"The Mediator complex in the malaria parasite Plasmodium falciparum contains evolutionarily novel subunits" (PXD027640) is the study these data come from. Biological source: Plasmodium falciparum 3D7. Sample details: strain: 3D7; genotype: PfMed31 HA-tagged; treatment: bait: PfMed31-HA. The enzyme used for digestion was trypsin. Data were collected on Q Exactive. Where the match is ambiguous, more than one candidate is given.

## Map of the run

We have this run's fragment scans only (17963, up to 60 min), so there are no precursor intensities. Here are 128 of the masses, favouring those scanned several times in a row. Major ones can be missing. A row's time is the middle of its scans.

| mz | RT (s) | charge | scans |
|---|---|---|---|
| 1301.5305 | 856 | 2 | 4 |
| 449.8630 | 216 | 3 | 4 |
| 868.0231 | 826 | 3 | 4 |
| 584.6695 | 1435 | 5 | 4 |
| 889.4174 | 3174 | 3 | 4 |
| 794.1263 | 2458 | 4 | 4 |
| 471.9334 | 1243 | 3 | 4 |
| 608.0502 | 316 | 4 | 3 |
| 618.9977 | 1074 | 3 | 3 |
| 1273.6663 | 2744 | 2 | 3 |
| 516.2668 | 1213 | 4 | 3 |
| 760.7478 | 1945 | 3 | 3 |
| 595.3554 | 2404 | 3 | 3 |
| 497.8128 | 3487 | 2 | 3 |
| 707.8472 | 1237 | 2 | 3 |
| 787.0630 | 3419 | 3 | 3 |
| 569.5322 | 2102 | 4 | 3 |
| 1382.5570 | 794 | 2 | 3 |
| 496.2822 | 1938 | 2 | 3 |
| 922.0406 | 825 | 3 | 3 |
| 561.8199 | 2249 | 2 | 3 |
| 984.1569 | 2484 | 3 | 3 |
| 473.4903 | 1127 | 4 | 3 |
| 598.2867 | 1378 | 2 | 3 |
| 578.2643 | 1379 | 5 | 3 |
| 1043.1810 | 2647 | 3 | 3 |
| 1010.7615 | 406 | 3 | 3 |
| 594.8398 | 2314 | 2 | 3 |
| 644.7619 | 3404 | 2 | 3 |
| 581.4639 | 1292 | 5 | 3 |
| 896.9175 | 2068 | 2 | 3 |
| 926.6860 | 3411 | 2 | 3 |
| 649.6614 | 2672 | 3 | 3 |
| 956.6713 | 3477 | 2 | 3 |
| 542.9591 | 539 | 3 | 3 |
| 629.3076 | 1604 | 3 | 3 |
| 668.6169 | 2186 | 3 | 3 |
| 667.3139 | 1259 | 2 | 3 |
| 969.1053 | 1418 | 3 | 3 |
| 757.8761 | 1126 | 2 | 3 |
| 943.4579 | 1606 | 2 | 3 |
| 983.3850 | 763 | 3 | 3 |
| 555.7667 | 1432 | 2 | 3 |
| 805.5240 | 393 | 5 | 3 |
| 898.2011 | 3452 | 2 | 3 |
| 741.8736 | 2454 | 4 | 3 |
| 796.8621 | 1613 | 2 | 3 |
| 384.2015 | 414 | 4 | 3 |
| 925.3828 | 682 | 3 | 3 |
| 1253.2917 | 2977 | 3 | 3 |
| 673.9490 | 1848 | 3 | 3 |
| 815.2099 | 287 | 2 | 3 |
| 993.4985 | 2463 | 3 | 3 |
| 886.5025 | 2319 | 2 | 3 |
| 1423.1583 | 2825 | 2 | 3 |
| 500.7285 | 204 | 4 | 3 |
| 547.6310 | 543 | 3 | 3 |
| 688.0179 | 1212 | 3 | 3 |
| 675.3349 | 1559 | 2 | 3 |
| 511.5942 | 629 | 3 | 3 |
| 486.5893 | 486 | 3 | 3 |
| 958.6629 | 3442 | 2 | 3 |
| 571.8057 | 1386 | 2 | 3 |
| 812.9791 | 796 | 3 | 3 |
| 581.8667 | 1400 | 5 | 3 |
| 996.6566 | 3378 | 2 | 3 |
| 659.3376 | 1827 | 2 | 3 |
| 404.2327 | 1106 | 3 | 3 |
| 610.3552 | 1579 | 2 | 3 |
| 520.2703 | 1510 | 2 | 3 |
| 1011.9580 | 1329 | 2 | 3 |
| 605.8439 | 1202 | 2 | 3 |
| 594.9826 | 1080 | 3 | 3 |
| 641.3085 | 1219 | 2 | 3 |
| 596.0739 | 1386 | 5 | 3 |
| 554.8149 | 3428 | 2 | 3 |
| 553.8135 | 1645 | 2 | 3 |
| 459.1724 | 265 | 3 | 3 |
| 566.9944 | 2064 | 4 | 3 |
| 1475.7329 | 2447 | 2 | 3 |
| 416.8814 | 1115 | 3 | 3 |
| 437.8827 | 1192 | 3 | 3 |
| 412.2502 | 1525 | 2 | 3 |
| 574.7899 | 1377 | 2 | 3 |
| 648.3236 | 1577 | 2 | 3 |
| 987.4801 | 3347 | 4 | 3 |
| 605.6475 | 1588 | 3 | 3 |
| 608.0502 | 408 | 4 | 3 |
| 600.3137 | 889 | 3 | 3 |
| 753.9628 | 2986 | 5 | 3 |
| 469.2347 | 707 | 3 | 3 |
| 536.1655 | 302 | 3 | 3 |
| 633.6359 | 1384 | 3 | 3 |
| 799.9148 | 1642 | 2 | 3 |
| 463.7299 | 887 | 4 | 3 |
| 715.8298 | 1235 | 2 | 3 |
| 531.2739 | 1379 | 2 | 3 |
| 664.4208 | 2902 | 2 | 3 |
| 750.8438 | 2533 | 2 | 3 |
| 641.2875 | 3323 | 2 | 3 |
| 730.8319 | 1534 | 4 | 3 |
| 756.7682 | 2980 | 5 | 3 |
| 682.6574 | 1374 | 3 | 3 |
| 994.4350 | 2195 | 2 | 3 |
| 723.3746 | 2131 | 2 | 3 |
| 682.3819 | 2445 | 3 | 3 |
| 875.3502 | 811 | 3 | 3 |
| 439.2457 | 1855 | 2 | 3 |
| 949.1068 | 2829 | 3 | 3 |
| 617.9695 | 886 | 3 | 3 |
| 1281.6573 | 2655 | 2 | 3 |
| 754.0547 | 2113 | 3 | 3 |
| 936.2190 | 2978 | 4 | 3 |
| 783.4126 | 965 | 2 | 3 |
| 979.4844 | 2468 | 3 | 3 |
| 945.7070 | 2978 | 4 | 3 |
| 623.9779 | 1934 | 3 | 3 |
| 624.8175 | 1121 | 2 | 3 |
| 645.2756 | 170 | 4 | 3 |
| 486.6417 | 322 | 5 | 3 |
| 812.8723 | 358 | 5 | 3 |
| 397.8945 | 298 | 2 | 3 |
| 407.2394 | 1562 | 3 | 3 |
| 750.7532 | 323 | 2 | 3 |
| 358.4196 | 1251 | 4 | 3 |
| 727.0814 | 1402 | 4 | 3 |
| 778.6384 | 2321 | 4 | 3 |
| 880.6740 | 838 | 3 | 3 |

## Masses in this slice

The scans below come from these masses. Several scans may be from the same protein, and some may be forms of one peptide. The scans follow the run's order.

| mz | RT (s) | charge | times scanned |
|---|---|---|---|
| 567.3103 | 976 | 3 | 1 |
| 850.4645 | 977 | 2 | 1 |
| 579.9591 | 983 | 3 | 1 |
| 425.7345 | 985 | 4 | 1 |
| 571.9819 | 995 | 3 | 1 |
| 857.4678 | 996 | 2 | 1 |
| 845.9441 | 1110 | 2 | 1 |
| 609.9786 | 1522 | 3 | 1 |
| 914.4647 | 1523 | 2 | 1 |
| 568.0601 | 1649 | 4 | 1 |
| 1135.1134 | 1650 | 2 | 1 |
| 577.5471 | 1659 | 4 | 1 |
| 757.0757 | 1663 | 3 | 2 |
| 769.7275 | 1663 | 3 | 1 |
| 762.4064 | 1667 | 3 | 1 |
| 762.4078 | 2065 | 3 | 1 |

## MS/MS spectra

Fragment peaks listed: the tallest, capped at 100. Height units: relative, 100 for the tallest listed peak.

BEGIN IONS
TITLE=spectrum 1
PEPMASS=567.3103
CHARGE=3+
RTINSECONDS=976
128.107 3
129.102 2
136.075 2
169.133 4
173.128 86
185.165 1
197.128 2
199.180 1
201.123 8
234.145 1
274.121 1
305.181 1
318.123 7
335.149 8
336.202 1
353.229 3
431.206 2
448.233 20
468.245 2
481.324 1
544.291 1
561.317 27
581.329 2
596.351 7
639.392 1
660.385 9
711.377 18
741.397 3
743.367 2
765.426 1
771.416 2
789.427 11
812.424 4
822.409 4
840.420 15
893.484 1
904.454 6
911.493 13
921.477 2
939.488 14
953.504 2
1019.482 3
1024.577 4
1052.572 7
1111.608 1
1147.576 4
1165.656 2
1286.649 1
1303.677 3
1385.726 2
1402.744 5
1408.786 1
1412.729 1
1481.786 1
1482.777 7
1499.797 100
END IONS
Rank 1: SLPVRKDDEVLIC(cam)R [very high]
Fragment annotation: 169.133 -> internal-PV-CO; 173.128 -> a2; 197.128 -> internal-PV; 201.123 -> b2; 274.121 -> internal-IC(cam); 318.123 -> y2-NH3; 335.149 -> y2; 353.229 -> internal-PVR; 431.206 -> y3-NH3; 448.233 -> y3; 481.324 -> internal-PVRK; 544.291 -> y4-NH3; 561.317 -> y4; 596.351 -> internal-PVRKD; 660.385 -> y5; 711.377 -> internal-PVRKDD; 741.397 -> y12-H2O^2; 771.416 -> y6-H2O; 789.427 -> y6; 893.484 -> b8-H2O; 904.454 -> y7; 911.493 -> b8; 1019.482 -> y8; 1147.576 -> y9; 1286.649 -> y10-NH3; 1303.677 -> y10; 1385.726 -> y11-NH3; 1402.744 -> y11; 1481.786 -> y12-H2O; 1482.777 -> y12-NH3; 1499.797 -> y12

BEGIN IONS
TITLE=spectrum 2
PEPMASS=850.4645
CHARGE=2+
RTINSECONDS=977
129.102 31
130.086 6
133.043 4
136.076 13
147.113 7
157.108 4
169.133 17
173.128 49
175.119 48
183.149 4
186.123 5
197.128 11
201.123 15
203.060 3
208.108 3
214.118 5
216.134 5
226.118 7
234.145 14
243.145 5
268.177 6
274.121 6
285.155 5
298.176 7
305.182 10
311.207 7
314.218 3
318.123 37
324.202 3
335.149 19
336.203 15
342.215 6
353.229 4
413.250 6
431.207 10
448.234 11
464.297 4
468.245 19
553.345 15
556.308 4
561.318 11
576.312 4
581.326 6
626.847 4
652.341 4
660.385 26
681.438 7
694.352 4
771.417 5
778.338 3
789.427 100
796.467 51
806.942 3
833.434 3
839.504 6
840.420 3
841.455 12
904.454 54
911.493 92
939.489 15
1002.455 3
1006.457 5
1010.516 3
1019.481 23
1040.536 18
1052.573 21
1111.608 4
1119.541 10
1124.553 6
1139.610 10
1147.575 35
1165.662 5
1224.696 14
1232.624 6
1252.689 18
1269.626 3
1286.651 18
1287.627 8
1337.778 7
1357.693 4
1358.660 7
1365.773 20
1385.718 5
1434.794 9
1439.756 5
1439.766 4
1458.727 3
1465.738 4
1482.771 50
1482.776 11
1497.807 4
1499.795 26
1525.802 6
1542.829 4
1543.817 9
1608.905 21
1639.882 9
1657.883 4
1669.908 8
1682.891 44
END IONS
Same neutral mass as scan 1, at another charge and at about the same time. The peaks in common include that scan's y3, y4, y5, y6, y7, y8, y9 and y12.
Rank 1: SLPVRKDDEVLIC(cam)R [very high]
Fragment annotation: 133.043 -> C(cam) immonium; 157.108 -> y1-H2O; 169.133 -> internal-PV-CO; 173.128 -> a2; 175.119 -> y1; 197.128 -> internal-PV; 201.123 -> b2; 274.121 -> internal-IC(cam); 298.176 -> b3; 318.123 -> y2-NH3; 335.149 -> y2; 353.229 -> internal-PVR; 431.207 -> y3-NH3; 448.234 -> y3; 553.345 -> b5; 561.318 -> y4; 626.847 -> b11^2; 652.341 -> y10^2; 660.385 -> y5; 681.438 -> b6; 771.417 -> y6-H2O; 789.427 -> y6; 796.467 -> b7; 806.942 -> y13^2; 841.455 -> p-H2O^2; 904.454 -> y7; 911.493 -> b8; 1002.455 -> y8-NH3; 1019.481 -> y8; 1040.536 -> b9; 1111.608 -> a10; 1139.610 -> b10; 1147.575 -> y9; 1224.696 -> a11; 1252.689 -> b11; 1286.651 -> y10-NH3; 1337.778 -> a12; 1365.773 -> b12; 1385.718 -> y11-NH3; 1482.776 -> y12-NH3; 1497.807 -> a13; 1499.795 -> y12; 1525.802 -> b13

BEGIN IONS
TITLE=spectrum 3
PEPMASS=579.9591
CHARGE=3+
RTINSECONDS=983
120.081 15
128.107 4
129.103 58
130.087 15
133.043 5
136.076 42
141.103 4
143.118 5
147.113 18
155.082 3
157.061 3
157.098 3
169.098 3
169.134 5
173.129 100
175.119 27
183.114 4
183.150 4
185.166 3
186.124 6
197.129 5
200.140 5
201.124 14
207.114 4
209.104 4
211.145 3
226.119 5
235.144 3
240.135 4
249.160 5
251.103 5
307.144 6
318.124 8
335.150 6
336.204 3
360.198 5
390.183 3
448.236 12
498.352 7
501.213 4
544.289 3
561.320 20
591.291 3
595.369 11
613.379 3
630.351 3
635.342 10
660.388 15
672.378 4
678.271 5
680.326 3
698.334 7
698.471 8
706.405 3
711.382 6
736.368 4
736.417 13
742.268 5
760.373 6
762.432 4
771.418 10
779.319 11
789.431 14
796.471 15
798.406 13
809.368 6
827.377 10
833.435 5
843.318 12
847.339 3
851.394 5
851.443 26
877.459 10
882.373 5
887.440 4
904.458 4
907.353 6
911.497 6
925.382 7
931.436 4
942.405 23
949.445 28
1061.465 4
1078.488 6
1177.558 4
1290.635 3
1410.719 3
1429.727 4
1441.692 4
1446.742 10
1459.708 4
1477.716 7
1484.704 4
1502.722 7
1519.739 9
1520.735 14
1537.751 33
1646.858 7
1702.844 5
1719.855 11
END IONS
Relative to scan 2, this peptide measures about 37.94 Da heavier. The peaks in common include that scan's b2, b7, y1, y2, y3, y4, y5 and y6. Moved by the same mass: that scan's b8 to 949.445, b9 to 1078.488, b10 to 1177.558, b11 to 1290.635, y7 to 942.405.
Rank 1: SLPVRKDDEVLIC(cam)R + a calcium ion in place of two protons (+37.947 Da) (site open) [high]
Fragment annotation: 133.043 -> C(cam) immonium; 169.134 -> internal-PV-CO; 173.129 -> a2; 175.119 -> y1; 183.114 -> b2-H2O; 183.150 -> internal-LP-CO; 197.129 -> internal-PV; 201.124 -> b2; 211.145 -> internal-LP; 318.124 -> y2-NH3; 335.150 -> y2; 448.236 -> y3; 544.289 -> y4-NH3; 561.320 -> y4; 660.388 -> y5; 760.373 -> y12-H2O^2; 771.418 -> y6-H2O; 789.431 -> y6; 796.471 -> b7; 925.382 -> y7-NH3; 931.436 -> b8-H2O; 942.405 -> y7; 949.445 -> b8; 1061.465 -> b9-NH3; 1078.488 -> b9; 1177.558 -> b10; 1290.635 -> b11; 1519.739 -> y12-H2O; 1520.735 -> y12-NH3; 1537.751 -> y12

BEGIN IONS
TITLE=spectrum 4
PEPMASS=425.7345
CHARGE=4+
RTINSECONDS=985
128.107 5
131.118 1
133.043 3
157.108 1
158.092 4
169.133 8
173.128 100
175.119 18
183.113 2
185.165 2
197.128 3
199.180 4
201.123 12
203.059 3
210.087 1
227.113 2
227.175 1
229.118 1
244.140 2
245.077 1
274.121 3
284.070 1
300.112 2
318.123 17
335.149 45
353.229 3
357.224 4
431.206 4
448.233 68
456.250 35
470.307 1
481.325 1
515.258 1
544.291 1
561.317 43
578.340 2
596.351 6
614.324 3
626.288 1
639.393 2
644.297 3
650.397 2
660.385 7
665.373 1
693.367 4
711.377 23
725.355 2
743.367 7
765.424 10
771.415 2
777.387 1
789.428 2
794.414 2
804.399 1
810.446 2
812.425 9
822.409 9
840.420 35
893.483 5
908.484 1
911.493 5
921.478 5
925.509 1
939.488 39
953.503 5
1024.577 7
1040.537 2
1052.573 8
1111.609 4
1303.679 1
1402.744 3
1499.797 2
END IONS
The same neutral mass as scan 1, in a different charge state and at about the same time. Shared peaks include scan 1's y2, y3, y4, y5, y6, y10, y11 and y12.
Rank 1: SLPVRKDDEVLIC(cam)R [very high]
Fragment annotation: 133.043 -> C(cam) immonium; 157.108 -> y1-H2O; 158.092 -> y1-NH3; 169.133 -> internal-PV-CO; 173.128 -> a2; 175.119 -> y1; 183.113 -> b2-H2O; 197.128 -> internal-PV; 199.180 -> internal-LI-CO; 201.123 -> b2; 227.175 -> internal-LI; 229.118 -> internal-EV; 245.077 -> internal-DE; 274.121 -> internal-IC(cam); 318.123 -> y2-NH3; 335.149 -> y2; 353.229 -> internal-PVR; 431.206 -> y3-NH3; 448.233 -> y3; 456.250 -> b8^2; 481.325 -> internal-PVRK; 515.258 -> internal-RKDD; 544.291 -> y4-NH3; 561.317 -> y4; 596.351 -> internal-PVRKD; 660.385 -> y5; 693.367 -> y11-NH3^2; 711.377 -> internal-PVRKDD; 771.415 -> y6-H2O; 789.428 -> y6; 893.483 -> b8-H2O; 911.493 -> b8; 1040.537 -> b9; 1303.679 -> y10; 1402.744 -> y11; 1499.797 -> y12

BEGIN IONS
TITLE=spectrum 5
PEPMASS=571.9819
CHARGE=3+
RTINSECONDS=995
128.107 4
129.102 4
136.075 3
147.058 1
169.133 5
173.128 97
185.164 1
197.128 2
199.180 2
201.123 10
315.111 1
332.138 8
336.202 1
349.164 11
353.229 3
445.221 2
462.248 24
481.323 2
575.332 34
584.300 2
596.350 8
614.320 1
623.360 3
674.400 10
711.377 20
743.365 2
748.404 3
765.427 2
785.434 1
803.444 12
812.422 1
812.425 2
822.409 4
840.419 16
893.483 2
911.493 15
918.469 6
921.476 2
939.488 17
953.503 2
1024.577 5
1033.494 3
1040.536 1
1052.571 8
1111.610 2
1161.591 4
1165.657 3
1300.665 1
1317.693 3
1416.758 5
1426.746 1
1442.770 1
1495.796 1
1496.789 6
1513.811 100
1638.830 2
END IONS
Against scan 2, this peptide measures about 14.01 Da heavier. Shared peaks include scan 2's b2, b8 and b9. Moved by the same mass: that scan's y2 to 349.164, y3 to 462.248, y4 to 575.332, y5 to 674.400, y6 to 803.444.
Rank 1: SLPVRKDDEVLIC(cam)R(me) [high]
Fragment annotation: 169.133 -> internal-PV-CO; 173.128 -> a2; 197.128 -> internal-PV; 201.123 -> b2; 332.138 -> y2-NH3; 349.164 -> y2; 353.229 -> internal-PVR; 445.221 -> y3-NH3; 462.248 -> y3; 481.323 -> internal-PVRK; 575.332 -> y4; 596.350 -> internal-PVRKD; 674.400 -> y5; 711.377 -> internal-PVRKDD; 748.404 -> y12-H2O^2; 785.434 -> y6-H2O; 803.444 -> y6; 893.483 -> b8-H2O; 911.493 -> b8; 918.469 -> y7; 1033.494 -> y8; 1040.536 -> b9; 1161.591 -> y9; 1300.665 -> y10-NH3; 1317.693 -> y10; 1416.758 -> y11; 1495.796 -> y12-H2O; 1496.789 -> y12-NH3; 1513.811 -> y12

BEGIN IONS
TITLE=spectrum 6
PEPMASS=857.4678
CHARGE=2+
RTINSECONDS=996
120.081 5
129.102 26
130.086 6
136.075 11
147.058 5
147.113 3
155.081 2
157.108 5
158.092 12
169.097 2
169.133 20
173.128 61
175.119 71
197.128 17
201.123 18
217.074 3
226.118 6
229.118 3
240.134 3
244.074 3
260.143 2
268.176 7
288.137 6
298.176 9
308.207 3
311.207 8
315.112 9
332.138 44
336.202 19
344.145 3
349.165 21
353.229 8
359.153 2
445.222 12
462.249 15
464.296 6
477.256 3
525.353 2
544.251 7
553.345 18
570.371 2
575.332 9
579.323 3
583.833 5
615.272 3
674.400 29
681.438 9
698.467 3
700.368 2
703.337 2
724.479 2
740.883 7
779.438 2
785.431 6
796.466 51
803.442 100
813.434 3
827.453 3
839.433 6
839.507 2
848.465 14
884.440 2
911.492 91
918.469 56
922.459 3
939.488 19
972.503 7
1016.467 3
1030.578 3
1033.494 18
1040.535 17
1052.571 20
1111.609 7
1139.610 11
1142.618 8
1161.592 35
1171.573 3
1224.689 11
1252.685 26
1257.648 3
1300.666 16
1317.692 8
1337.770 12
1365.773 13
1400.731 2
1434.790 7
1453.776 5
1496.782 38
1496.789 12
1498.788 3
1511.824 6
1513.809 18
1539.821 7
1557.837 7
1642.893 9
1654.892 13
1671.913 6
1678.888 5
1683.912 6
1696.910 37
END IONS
Against scan 2, this peptide measures about 14.01 Da heavier. Recurring here: that scan's b6, b7, b8, b9, b10, b11, b12 and y1. Shifted by that mass: that scan's b13 to 1539.821, y2 to 349.165, y3 to 462.249, y4 to 575.332, y5 to 674.400.
Rank 1: SLPVRKDDEVLIC(pam)R [high]
Fragment annotation: 157.108 -> y1-H2O; 158.092 -> y1-NH3; 169.133 -> internal-PV-CO; 173.128 -> a2; 175.119 -> y1; 197.128 -> internal-PV; 201.123 -> b2; 229.118 -> internal-EV; 260.143 -> internal-IC(pam)-CO; 288.137 -> internal-IC(pam); 298.176 -> b3; 332.138 -> y2-NH3; 344.145 -> internal-DEV; 349.165 -> y2; 353.229 -> internal-PVR; 359.153 -> internal-KDD; 445.222 -> y3-NH3; 462.249 -> y3; 525.353 -> a5; 553.345 -> b5; 575.332 -> y4; 674.400 -> y5; 681.438 -> b6; 700.368 -> y11-NH3^2; 779.438 -> b7-NH3; 785.431 -> y6-H2O; 796.466 -> b7; 803.442 -> y6; 848.465 -> p-H2O^2; 911.492 -> b8; 918.469 -> y7; 1016.467 -> y8-NH3; 1033.494 -> y8; 1040.535 -> b9; 1111.609 -> a10; 1139.610 -> b10; 1161.592 -> y9; 1224.689 -> a11; 1252.685 -> b11; 1300.666 -> y10-NH3; 1317.692 -> y10; 1337.770 -> a12; 1365.773 -> b12; 1496.789 -> y12-NH3; 1511.824 -> a13; 1513.809 -> y12; 1539.821 -> b13

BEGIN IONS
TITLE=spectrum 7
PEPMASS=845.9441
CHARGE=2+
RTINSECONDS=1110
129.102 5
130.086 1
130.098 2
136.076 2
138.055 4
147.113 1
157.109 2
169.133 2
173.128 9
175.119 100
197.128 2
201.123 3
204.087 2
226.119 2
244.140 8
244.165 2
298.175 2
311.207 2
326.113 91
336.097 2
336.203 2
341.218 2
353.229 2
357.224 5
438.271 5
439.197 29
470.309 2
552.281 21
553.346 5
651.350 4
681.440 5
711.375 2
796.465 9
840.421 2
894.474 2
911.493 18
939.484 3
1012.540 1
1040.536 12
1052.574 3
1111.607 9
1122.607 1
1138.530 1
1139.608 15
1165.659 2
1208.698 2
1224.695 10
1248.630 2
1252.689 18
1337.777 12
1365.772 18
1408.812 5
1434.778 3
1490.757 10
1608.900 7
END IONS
Relative to scan 4, the neutral mass is about 9.04 Da lighter. Recurring here: scan 4's b2, b8, b9 and y1. Shifted by that mass: scan 4's y2 to 326.113, y3 to 439.197, y4 to 552.281, y5 to 651.350, y12 to 1490.757.
Rank 1: SLPVRKDDEVLIC(triox)R [high]
Fragment annotation: 157.109 -> y1-H2O; 169.133 -> internal-PV-CO; 173.128 -> a2; 175.119 -> y1; 197.128 -> internal-PV; 201.123 -> b2; 298.175 -> b3; 326.113 -> y2; 353.229 -> internal-PVR; 439.197 -> y3; 552.281 -> y4; 553.346 -> b5; 651.350 -> y5; 681.440 -> b6; 711.375 -> internal-PVRKDD; 796.465 -> b7; 894.474 -> b8-NH3; 911.493 -> b8; 1012.540 -> a9; 1040.536 -> b9; 1111.607 -> a10; 1138.530 -> y9; 1139.608 -> b10; 1224.695 -> a11; 1252.689 -> b11; 1337.777 -> a12; 1365.772 -> b12; 1490.757 -> y12

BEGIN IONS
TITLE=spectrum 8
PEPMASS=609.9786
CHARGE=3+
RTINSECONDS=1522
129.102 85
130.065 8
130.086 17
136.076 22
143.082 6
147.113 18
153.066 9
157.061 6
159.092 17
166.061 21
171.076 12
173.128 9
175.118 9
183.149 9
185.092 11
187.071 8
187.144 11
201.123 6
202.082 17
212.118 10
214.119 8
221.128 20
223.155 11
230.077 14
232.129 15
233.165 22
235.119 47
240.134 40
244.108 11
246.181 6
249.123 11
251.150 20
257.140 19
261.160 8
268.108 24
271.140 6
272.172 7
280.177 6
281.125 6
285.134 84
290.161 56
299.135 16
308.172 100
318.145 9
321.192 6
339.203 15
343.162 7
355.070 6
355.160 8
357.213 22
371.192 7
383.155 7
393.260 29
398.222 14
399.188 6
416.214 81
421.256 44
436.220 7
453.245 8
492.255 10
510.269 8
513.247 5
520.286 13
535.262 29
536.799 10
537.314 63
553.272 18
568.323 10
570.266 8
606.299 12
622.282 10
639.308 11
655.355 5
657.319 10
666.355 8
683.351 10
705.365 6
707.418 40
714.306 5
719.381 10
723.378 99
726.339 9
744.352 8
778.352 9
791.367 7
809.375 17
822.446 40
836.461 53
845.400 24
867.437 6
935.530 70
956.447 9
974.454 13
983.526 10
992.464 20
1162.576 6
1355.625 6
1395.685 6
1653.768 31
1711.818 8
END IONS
Rank 1: EKVNGESTFIGIHPSNV [very high]
Fragment annotation: 214.119 -> y2-H2O; 232.129 -> y2; 240.134 -> b2-H2O; 271.140 -> internal-VNG; 281.125 -> internal-PSN-H2O; 299.135 -> internal-PSN; 308.172 -> internal-GIH; 339.203 -> b3-H2O; 357.213 -> b3; 399.188 -> y4-NH3; 416.214 -> y4; 421.256 -> internal-IGIH; 453.245 -> b4-H2O; 510.269 -> b5-H2O; 535.262 -> y5-H2O; 553.272 -> y5; 639.308 -> b6-H2O; 657.319 -> b6; 666.355 -> y6; 705.365 -> y7-H2O; 723.378 -> y7; 726.339 -> b7-H2O; 744.352 -> b7; 836.461 -> y8; 845.400 -> b8; 974.454 -> b9-H2O; 983.526 -> y9; 992.464 -> b9; 1162.576 -> b11; 1395.685 -> b13-NH3

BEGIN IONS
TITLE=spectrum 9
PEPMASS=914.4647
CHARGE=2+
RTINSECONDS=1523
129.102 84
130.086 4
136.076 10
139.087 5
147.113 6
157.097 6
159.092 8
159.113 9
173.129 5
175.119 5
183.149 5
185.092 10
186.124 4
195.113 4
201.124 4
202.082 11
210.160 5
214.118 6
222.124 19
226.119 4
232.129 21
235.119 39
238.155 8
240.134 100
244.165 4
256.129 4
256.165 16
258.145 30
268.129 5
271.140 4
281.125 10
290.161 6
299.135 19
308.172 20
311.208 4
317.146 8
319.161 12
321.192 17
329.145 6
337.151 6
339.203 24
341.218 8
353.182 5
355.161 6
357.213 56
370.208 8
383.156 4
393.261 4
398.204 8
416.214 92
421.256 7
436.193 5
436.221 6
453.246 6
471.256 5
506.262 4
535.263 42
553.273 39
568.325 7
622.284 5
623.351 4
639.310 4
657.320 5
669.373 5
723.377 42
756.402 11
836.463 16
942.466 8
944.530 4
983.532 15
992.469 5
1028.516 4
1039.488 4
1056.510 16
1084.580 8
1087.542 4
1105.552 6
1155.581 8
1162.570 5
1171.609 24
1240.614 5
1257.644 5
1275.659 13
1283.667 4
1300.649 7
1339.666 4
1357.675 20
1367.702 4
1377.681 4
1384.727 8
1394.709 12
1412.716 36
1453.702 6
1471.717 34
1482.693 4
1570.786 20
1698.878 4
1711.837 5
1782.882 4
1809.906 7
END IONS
Same neutral mass as scan 8, at another charge and at about the same time. Shared peaks include that scan's b9, b11, y2, y4, y5, y7, y8 and y9.
Rank 1: EKVNGESTFIGIHPSNV [very high]
Fragment annotation: 157.097 -> internal-PS-CO; 185.092 -> internal-PS; 202.082 -> internal-SN; 214.118 -> y2-H2O; 232.129 -> y2; 235.119 -> internal-HP; 240.134 -> b2-H2O; 258.145 -> b2; 271.140 -> internal-VNG; 281.125 -> internal-PSN-H2O; 299.135 -> internal-PSN; 308.172 -> internal-GIH; 319.161 -> y3; 339.203 -> b3-H2O; 357.213 -> b3; 398.204 -> y4-H2O; 416.214 -> y4; 421.256 -> internal-IGIH; 436.193 -> internal-HPSN; 453.246 -> b4-H2O; 471.256 -> b4; 535.263 -> y5-H2O; 553.273 -> y5; 639.310 -> b6-H2O; 657.320 -> b6; 723.377 -> y7; 836.463 -> y8; 983.532 -> y9; 992.469 -> b9; 1084.580 -> y10; 1087.542 -> b10-H2O; 1105.552 -> b10; 1162.570 -> b11; 1171.609 -> y11; 1257.644 -> b12-H2O; 1275.659 -> b12; 1300.649 -> y12; 1339.666 -> y13-H2O; 1357.675 -> y13; 1384.727 -> a13; 1394.709 -> b13-H2O; 1412.716 -> b13; 1453.702 -> y14-H2O; 1471.717 -> y14; 1570.786 -> y15; 1698.878 -> y16

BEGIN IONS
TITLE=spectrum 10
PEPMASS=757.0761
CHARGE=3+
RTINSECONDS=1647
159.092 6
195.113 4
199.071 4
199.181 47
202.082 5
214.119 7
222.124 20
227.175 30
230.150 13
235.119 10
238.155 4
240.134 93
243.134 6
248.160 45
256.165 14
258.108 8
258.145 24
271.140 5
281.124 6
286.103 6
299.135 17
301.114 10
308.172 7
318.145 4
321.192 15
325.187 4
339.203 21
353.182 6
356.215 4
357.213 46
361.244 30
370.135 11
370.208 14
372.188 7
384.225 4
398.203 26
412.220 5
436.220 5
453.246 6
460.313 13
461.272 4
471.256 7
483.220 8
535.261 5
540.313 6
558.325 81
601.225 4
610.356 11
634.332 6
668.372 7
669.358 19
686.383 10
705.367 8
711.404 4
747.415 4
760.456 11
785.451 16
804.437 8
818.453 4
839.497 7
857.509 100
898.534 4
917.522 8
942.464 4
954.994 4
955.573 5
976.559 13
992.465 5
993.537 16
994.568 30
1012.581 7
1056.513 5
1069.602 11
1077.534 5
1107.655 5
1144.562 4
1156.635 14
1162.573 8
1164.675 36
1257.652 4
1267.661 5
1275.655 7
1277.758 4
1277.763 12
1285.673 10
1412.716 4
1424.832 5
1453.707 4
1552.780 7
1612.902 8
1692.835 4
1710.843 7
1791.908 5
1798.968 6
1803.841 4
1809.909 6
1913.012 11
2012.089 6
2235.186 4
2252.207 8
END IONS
Relative to scan 9, this peptide measures about 441.29 Da heavier. Shared peaks include scan 9's b2, b3, b4, b9, b11, b12 and b13. Moved by the same mass: scan 9's y3 to 760.456 (y7 here), y4 to 857.509 (y8 here), y5 to 994.568 (y9 here), y7 to 1164.675 (y11 here), y8 to 1277.758 (y12 here).
Rank 1: EKVNGESTFIGIHPSNVVLTK [very high]
Fragment annotation: 202.082 -> internal-SN; 214.119 -> internal-VN; 230.150 -> a2; 235.119 -> internal-HP; 240.134 -> b2-H2O; 248.160 -> y2; 258.145 -> b2; 271.140 -> internal-VNG; 281.124 -> internal-PSN-H2O; 299.135 -> internal-PSN; 301.114 -> internal-NGE; 308.172 -> internal-GIH; 339.203 -> b3-H2O; 357.213 -> b3; 361.244 -> y3; 398.203 -> internal-PSNV; 453.246 -> b4-H2O; 460.313 -> y4; 471.256 -> b4; 610.356 -> internal-PSNVVL; 760.456 -> y7; 839.497 -> y8-H2O; 857.509 -> y8; 954.994 -> b18^2; 976.559 -> y9-H2O; 992.465 -> b9; 994.568 -> y9; 1107.655 -> y10; 1144.562 -> b11-H2O; 1162.573 -> b11; 1164.675 -> y11; 1257.652 -> b12-H2O; 1275.655 -> b12; 1277.758 -> y12; 1412.716 -> b13; 1424.832 -> y13; 1612.902 -> y15; 1692.835 -> b16-H2O; 1710.843 -> b16; 1791.908 -> b17-H2O; 1798.968 -> y17; 1809.909 -> b17; 1913.012 -> y18; 2012.089 -> y19

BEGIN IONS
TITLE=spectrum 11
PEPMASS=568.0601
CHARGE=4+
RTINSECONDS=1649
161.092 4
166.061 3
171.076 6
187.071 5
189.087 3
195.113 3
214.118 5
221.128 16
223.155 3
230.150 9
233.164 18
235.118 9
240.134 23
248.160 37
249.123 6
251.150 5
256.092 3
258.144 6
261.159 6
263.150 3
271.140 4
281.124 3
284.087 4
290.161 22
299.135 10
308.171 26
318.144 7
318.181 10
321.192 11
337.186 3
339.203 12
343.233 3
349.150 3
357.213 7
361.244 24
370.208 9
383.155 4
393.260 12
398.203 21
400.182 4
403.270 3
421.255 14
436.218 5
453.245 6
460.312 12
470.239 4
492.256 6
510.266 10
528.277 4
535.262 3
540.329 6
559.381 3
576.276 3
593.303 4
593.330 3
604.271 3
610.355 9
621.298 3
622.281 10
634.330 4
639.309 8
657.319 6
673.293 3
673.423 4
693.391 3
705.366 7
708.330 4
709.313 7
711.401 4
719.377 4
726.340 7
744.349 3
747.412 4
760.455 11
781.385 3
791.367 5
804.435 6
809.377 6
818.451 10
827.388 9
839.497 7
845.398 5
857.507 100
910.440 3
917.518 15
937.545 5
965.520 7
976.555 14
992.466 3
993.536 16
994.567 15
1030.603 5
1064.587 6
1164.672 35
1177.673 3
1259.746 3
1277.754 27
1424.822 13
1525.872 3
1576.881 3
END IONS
Same neutral mass as scan 10, at another charge and at about the same time. Shared peaks include that scan's y3, y4, y7, y8, y9, y11, y12 and y13.
Rank 1: EKVNGESTFIGIHPSNVVLTK [very high]
Fragment annotation: 161.092 -> internal-ST-CO; 171.076 -> internal-ST-H2O; 187.071 -> internal-GE; 189.087 -> internal-ST; 214.118 -> internal-VN; 221.128 -> internal-TF-CO; 223.155 -> internal-IH-CO; 230.150 -> a2; 233.164 -> internal-FI-CO; 235.118 -> internal-HP; 240.134 -> b2-H2O; 248.160 -> y2; 249.123 -> internal-TF; 251.150 -> internal-IH; 258.144 -> b2; 261.159 -> internal-FI; 271.140 -> internal-VNG; 281.124 -> internal-PSN-H2O; 299.135 -> internal-PSN; 308.171 -> internal-GIH; 318.181 -> internal-FIG; 339.203 -> b3-H2O; 343.233 -> y3-H2O; 357.213 -> b3; 361.244 -> y3; 398.203 -> internal-PSNV; 400.182 -> internal-VNGE; 421.255 -> internal-IGIH; 453.245 -> b4-H2O; 460.312 -> y4; 510.266 -> b5-H2O; 528.277 -> b5; 559.381 -> y5; 610.355 -> internal-PSNVVL; 639.309 -> b6-H2O; 657.319 -> b6; 673.423 -> y6; 726.340 -> b7-H2O; 744.349 -> b7; 760.455 -> y7; 827.388 -> b8-H2O; 839.497 -> y8-H2O; 845.398 -> b8; 857.507 -> y8; 976.555 -> y9-H2O; 992.466 -> b9; 994.567 -> y9; 1164.672 -> y11; 1259.746 -> y12-H2O; 1277.754 -> y12; 1424.822 -> y13; 1525.872 -> y14

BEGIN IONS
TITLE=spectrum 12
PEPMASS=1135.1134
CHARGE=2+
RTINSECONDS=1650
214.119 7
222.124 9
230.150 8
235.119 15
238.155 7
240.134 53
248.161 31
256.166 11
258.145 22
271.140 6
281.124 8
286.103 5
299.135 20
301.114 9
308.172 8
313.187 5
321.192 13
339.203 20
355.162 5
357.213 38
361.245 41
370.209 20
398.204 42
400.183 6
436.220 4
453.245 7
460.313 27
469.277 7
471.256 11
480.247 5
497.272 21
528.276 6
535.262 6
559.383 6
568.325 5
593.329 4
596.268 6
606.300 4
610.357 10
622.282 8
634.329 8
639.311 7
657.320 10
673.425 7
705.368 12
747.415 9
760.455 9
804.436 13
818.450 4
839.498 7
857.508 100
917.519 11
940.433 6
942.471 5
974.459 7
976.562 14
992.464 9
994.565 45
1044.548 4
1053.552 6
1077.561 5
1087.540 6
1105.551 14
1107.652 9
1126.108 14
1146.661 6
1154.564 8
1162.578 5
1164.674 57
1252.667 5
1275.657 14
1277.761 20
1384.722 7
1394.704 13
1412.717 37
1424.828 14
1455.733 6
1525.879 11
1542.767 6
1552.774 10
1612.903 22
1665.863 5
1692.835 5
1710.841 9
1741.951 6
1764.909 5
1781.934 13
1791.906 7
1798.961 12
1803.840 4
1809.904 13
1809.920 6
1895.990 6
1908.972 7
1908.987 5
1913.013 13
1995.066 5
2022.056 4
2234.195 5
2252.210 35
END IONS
Same neutral mass as scan 11, at another charge and at about the same time. Shared peaks include scan 11's y6, y7, y8, y9, y11, y12, y13 and y14.
Rank 1: EKVNGESTFIGIHPSNVVLTK [very high]
Fragment annotation: 214.119 -> internal-VN; 230.150 -> a2; 235.119 -> internal-HP; 240.134 -> b2-H2O; 248.161 -> y2; 258.145 -> b2; 271.140 -> internal-VNG; 281.124 -> internal-PSN-H2O; 299.135 -> internal-PSN; 301.114 -> internal-NGE; 308.172 -> internal-GIH; 313.187 -> internal-NVV; 339.203 -> b3-H2O; 357.213 -> b3; 361.245 -> y3; 398.204 -> internal-PSNV; 400.183 -> internal-VNGE; 453.245 -> b4-H2O; 460.313 -> y4; 471.256 -> b4; 497.272 -> internal-PSNVV; 528.276 -> b5; 559.383 -> y5; 610.357 -> internal-PSNVVL; 639.311 -> b6-H2O; 657.320 -> b6; 673.425 -> y6; 760.455 -> y7; 839.498 -> y8-H2O; 857.508 -> y8; 974.459 -> b9-H2O; 976.562 -> y9-H2O; 992.464 -> b9; 994.565 -> y9; 1053.552 -> b20-NH3^2; 1077.561 -> a10; 1087.540 -> b10-H2O; 1105.551 -> b10; 1107.652 -> y10; 1126.108 -> p-H2O^2; 1146.661 -> y11-H2O; 1162.578 -> b11; 1164.674 -> y11; 1275.657 -> b12; 1277.761 -> y12; 1384.722 -> a13; 1394.704 -> b13-H2O; 1412.717 -> b13; 1424.828 -> y13; 1525.879 -> y14; 1612.903 -> y15; 1692.835 -> b16-H2O; 1710.841 -> b16; 1741.951 -> y16; 1781.934 -> y17-NH3; 1791.906 -> b17-H2O; 1798.961 -> y17; 1809.920 -> b17; 1895.990 -> y18-NH3; 1908.987 -> b18; 1913.013 -> y18; 1995.066 -> y19-NH3; 2022.056 -> b19

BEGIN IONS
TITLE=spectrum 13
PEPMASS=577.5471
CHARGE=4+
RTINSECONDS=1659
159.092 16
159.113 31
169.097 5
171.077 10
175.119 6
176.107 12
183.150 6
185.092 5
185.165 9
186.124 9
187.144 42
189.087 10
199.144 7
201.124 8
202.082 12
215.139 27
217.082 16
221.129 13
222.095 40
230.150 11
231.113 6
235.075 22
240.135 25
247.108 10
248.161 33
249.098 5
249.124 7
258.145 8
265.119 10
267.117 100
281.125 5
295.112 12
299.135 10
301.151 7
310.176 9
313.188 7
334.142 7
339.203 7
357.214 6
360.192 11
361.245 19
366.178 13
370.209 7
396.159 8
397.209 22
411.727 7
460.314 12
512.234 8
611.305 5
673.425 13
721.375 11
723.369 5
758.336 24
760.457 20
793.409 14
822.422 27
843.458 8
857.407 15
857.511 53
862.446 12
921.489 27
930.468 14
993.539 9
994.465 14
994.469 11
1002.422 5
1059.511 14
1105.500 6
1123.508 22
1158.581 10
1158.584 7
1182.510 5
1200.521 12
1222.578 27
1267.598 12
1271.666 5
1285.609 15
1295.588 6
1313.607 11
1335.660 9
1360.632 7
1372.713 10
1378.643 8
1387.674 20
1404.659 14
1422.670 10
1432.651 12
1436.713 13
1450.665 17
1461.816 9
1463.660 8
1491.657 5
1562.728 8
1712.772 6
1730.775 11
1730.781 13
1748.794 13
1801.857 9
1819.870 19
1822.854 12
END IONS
Compared with scan 12, the neutral mass is about 37.95 Da heavier. Recurring here: scan 12's b2, b3, y2, y3, y4, y6, y7 and y8. Moved by the same mass: that scan's b11 to 1200.521, b12 to 1313.607, b13 to 1450.665, b16 to 1748.794.
Rank 1: EKVNGESTFIGIHPSNVVLTK and a calcium ion in place of two protons (+37.947 Da), position not fixed by the fragments [high]
Fragment annotation: 230.150 -> a2; 240.135 -> b2-H2O; 248.161 -> y2; 258.145 -> b2; 281.125 -> internal-PSN-H2O; 299.135 -> internal-PSN; 301.151 -> internal-SNV; 313.188 -> internal-NVV; 339.203 -> b3-H2O; 357.214 -> b3; 361.245 -> y3; 460.314 -> y4; 673.425 -> y6; 760.457 -> y7; 857.511 -> y8; 1182.510 -> b11-H2O; 1200.521 -> b11; 1285.609 -> a12; 1295.588 -> b12-H2O; 1313.607 -> b12; 1422.670 -> a13; 1432.651 -> b13-H2O; 1450.665 -> b13; 1730.781 -> b16-H2O; 1748.794 -> b16

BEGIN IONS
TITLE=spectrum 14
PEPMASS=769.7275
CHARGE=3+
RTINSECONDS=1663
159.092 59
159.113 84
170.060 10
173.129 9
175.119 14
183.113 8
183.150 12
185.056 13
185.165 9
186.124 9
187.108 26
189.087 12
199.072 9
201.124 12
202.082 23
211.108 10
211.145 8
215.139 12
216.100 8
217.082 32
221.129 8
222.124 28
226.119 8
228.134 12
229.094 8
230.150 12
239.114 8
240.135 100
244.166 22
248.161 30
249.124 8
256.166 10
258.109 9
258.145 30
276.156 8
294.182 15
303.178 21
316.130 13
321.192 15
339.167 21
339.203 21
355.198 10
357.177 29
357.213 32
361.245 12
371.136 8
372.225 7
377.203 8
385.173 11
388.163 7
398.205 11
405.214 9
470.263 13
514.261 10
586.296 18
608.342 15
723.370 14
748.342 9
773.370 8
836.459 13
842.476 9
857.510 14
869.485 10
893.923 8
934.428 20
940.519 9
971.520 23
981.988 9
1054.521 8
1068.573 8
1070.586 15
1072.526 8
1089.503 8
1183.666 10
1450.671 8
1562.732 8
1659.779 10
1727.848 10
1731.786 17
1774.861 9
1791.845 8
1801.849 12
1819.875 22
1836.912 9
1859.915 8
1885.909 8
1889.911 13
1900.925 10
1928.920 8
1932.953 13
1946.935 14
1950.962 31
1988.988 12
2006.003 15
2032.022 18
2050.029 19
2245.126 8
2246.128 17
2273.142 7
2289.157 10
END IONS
Rank 1: EKVNGESTFIGIHPSNVVLTK with a calcium ion in place of two protons (+37.947 Da); the site is not settled [low]
Fragment annotation: 230.150 -> a2; 240.135 -> b2-H2O; 248.161 -> y2; 258.145 -> b2; 339.203 -> b3-H2O; 357.213 -> b3; 361.245 -> y3; 398.205 -> internal-PSNV; 857.510 -> y8; 1072.526 -> b20-NH3^2; 1450.671 -> b13; 1836.912 -> y17; 1928.920 -> b18-H2O; 1932.953 -> y18-H2O; 1946.935 -> b18; 1950.962 -> y18; 2032.022 -> y19-H2O; 2050.029 -> y19

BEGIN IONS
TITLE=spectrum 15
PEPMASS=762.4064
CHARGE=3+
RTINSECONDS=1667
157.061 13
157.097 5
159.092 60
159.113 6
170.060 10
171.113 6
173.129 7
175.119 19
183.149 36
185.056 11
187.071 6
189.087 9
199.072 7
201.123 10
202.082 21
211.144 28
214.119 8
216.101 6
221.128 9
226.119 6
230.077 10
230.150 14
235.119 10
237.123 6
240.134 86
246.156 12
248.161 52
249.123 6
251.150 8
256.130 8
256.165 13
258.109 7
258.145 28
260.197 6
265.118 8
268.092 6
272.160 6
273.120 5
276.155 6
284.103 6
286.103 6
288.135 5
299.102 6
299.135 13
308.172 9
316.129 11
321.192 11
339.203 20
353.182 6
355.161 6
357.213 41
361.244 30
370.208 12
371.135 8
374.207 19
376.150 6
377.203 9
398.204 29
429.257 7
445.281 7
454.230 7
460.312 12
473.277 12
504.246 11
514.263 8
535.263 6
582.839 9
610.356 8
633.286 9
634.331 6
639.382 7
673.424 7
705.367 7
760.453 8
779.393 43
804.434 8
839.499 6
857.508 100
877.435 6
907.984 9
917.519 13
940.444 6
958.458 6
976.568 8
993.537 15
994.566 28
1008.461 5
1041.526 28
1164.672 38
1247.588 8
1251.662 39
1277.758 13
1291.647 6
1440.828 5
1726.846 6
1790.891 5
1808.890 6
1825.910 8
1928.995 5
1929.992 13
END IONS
Rank 1: no reliable match

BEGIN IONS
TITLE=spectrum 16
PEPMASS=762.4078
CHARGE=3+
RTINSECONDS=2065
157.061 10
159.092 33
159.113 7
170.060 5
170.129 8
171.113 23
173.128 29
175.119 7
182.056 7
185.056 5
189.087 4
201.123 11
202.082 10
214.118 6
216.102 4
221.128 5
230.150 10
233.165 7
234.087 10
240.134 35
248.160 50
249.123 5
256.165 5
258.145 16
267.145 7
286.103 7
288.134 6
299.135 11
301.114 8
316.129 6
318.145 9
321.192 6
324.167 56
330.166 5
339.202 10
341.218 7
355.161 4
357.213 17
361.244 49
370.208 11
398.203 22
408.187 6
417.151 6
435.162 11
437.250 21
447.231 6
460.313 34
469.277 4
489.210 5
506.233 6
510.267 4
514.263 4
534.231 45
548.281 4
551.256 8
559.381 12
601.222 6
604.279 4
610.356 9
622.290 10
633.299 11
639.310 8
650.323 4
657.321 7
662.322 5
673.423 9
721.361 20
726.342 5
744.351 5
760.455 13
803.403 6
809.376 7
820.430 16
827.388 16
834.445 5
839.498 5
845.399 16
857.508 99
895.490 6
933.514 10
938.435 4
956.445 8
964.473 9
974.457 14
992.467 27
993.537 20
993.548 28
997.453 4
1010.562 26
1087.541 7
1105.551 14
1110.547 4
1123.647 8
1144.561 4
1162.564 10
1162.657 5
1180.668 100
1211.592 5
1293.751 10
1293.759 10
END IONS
Relative to scan 12, this peptide measures about 15.99 Da heavier. The peaks in common include that scan's b11, y2, y3, y4, y5, y6, y7 and y8. Shifted by that mass: scan 12's y9 to 1010.562, y10 to 1123.647, y11 to 1180.668, y12 to 1293.751.
Rank 1: EKVNGESTFIGIH(ox)PSNVVLTK [moderate]
Fragment annotation: 171.113 -> internal-IG; 189.087 -> internal-ST; 202.082 -> internal-SN; 214.118 -> internal-VN; 221.128 -> internal-TF-CO; 230.150 -> a2; 240.134 -> b2-H2O; 248.160 -> y2; 249.123 -> internal-TF; 258.145 -> b2; 267.145 -> internal-IH(ox); 299.135 -> internal-PSN; 301.114 -> internal-NGE; 324.167 -> internal-GIH(ox); 339.202 -> b3-H2O; 357.213 -> b3; 361.244 -> y3; 398.203 -> internal-PSNV; 437.250 -> internal-IGIH(ox); 460.313 -> y4; 510.267 -> b5-H2O; 559.381 -> y5; 610.356 -> internal-PSNVVL; 639.310 -> b6-H2O; 657.321 -> b6; 673.423 -> y6; 726.342 -> b7-H2O; 744.351 -> b7; 760.455 -> y7; 827.388 -> b8-H2O; 839.498 -> y8-H2O; 845.399 -> b8; 857.508 -> y8; 964.473 -> a9; 974.457 -> b9-H2O; 992.467 -> b9; 993.537 -> y9-NH3; 1010.562 -> y9; 1087.541 -> b10-H2O; 1105.551 -> b10; 1123.647 -> y10; 1144.561 -> b11-H2O; 1162.564 -> b11; 1162.657 -> y11-H2O; 1180.668 -> y11; 1293.751 -> y12

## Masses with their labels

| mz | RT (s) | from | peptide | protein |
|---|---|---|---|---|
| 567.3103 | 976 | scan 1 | SLPVRKDDEVLIC(cam)R | 60S ribosomal protein L26, putative (O77364) |
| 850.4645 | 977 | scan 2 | SLPVRKDDEVLIC(cam)R | 60S ribosomal protein L26, putative (O77364) |
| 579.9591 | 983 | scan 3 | SLPVRKDDEVLIC(cam)R plus a calcium ion in place of two protons (+37.947 Da), site not determined | 60S ribosomal protein L26, putative (O77364) |
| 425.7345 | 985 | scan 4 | SLPVRKDDEVLIC(cam)R | 60S ribosomal protein L26, putative (O77364) |
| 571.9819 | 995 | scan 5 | SLPVRKDDEVLIC(cam)R(me) | 60S ribosomal protein L26, putative (O77364) |
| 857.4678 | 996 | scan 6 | SLPVRKDDEVLIC(pam)R | 60S ribosomal protein L26, putative (O77364) |
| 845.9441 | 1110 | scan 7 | SLPVRKDDEVLIC(triox)R | 60S ribosomal protein L26, putative (O77364) |
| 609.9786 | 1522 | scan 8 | EKVNGESTFIGIHPSNV | 60S ribosomal protein L26, putative (O77364) |
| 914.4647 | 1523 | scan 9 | EKVNGESTFIGIHPSNV | 60S ribosomal protein L26, putative (O77364) |
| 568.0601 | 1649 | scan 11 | EKVNGESTFIGIHPSNVVLTK | 60S ribosomal protein L26, putative (O77364) |
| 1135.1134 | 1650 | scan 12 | EKVNGESTFIGIHPSNVVLTK | 60S ribosomal protein L26, putative (O77364) |
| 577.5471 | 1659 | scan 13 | EKVNGESTFIGIHPSNVVLTK with a calcium ion in place of two protons (+37.947 Da) (unlocalised) | 60S ribosomal protein L26, putative (O77364) |
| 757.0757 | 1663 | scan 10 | EKVNGESTFIGIHPSNVVLTK | 60S ribosomal protein L26, putative (O77364) |
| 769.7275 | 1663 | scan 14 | EKVNGESTFIGIHPSNVVLTK with a calcium ion in place of two protons (+37.947 Da) (unlocalised) (only a guess) | 60S ribosomal protein L26, putative (O77364), if the peptide is right |
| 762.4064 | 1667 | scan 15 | unlabelled | - |
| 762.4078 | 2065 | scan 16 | EKVNGESTFIGIH(ox)PSNVVLTK (uncertain) | 60S ribosomal protein L26, putative (O77364), if the peptide is right |

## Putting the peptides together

- Scans 1, 2, 3, 4, 5, 6, 7, 8, 9, 10, 11, 12 and 13: 3 peptides of 60S ribosomal protein L26, putative (PF3D7_0312800, O77364). These scans cover residues 46-59 and 87-107 of its 126 residues. Scans 14 and 16 may belong here too.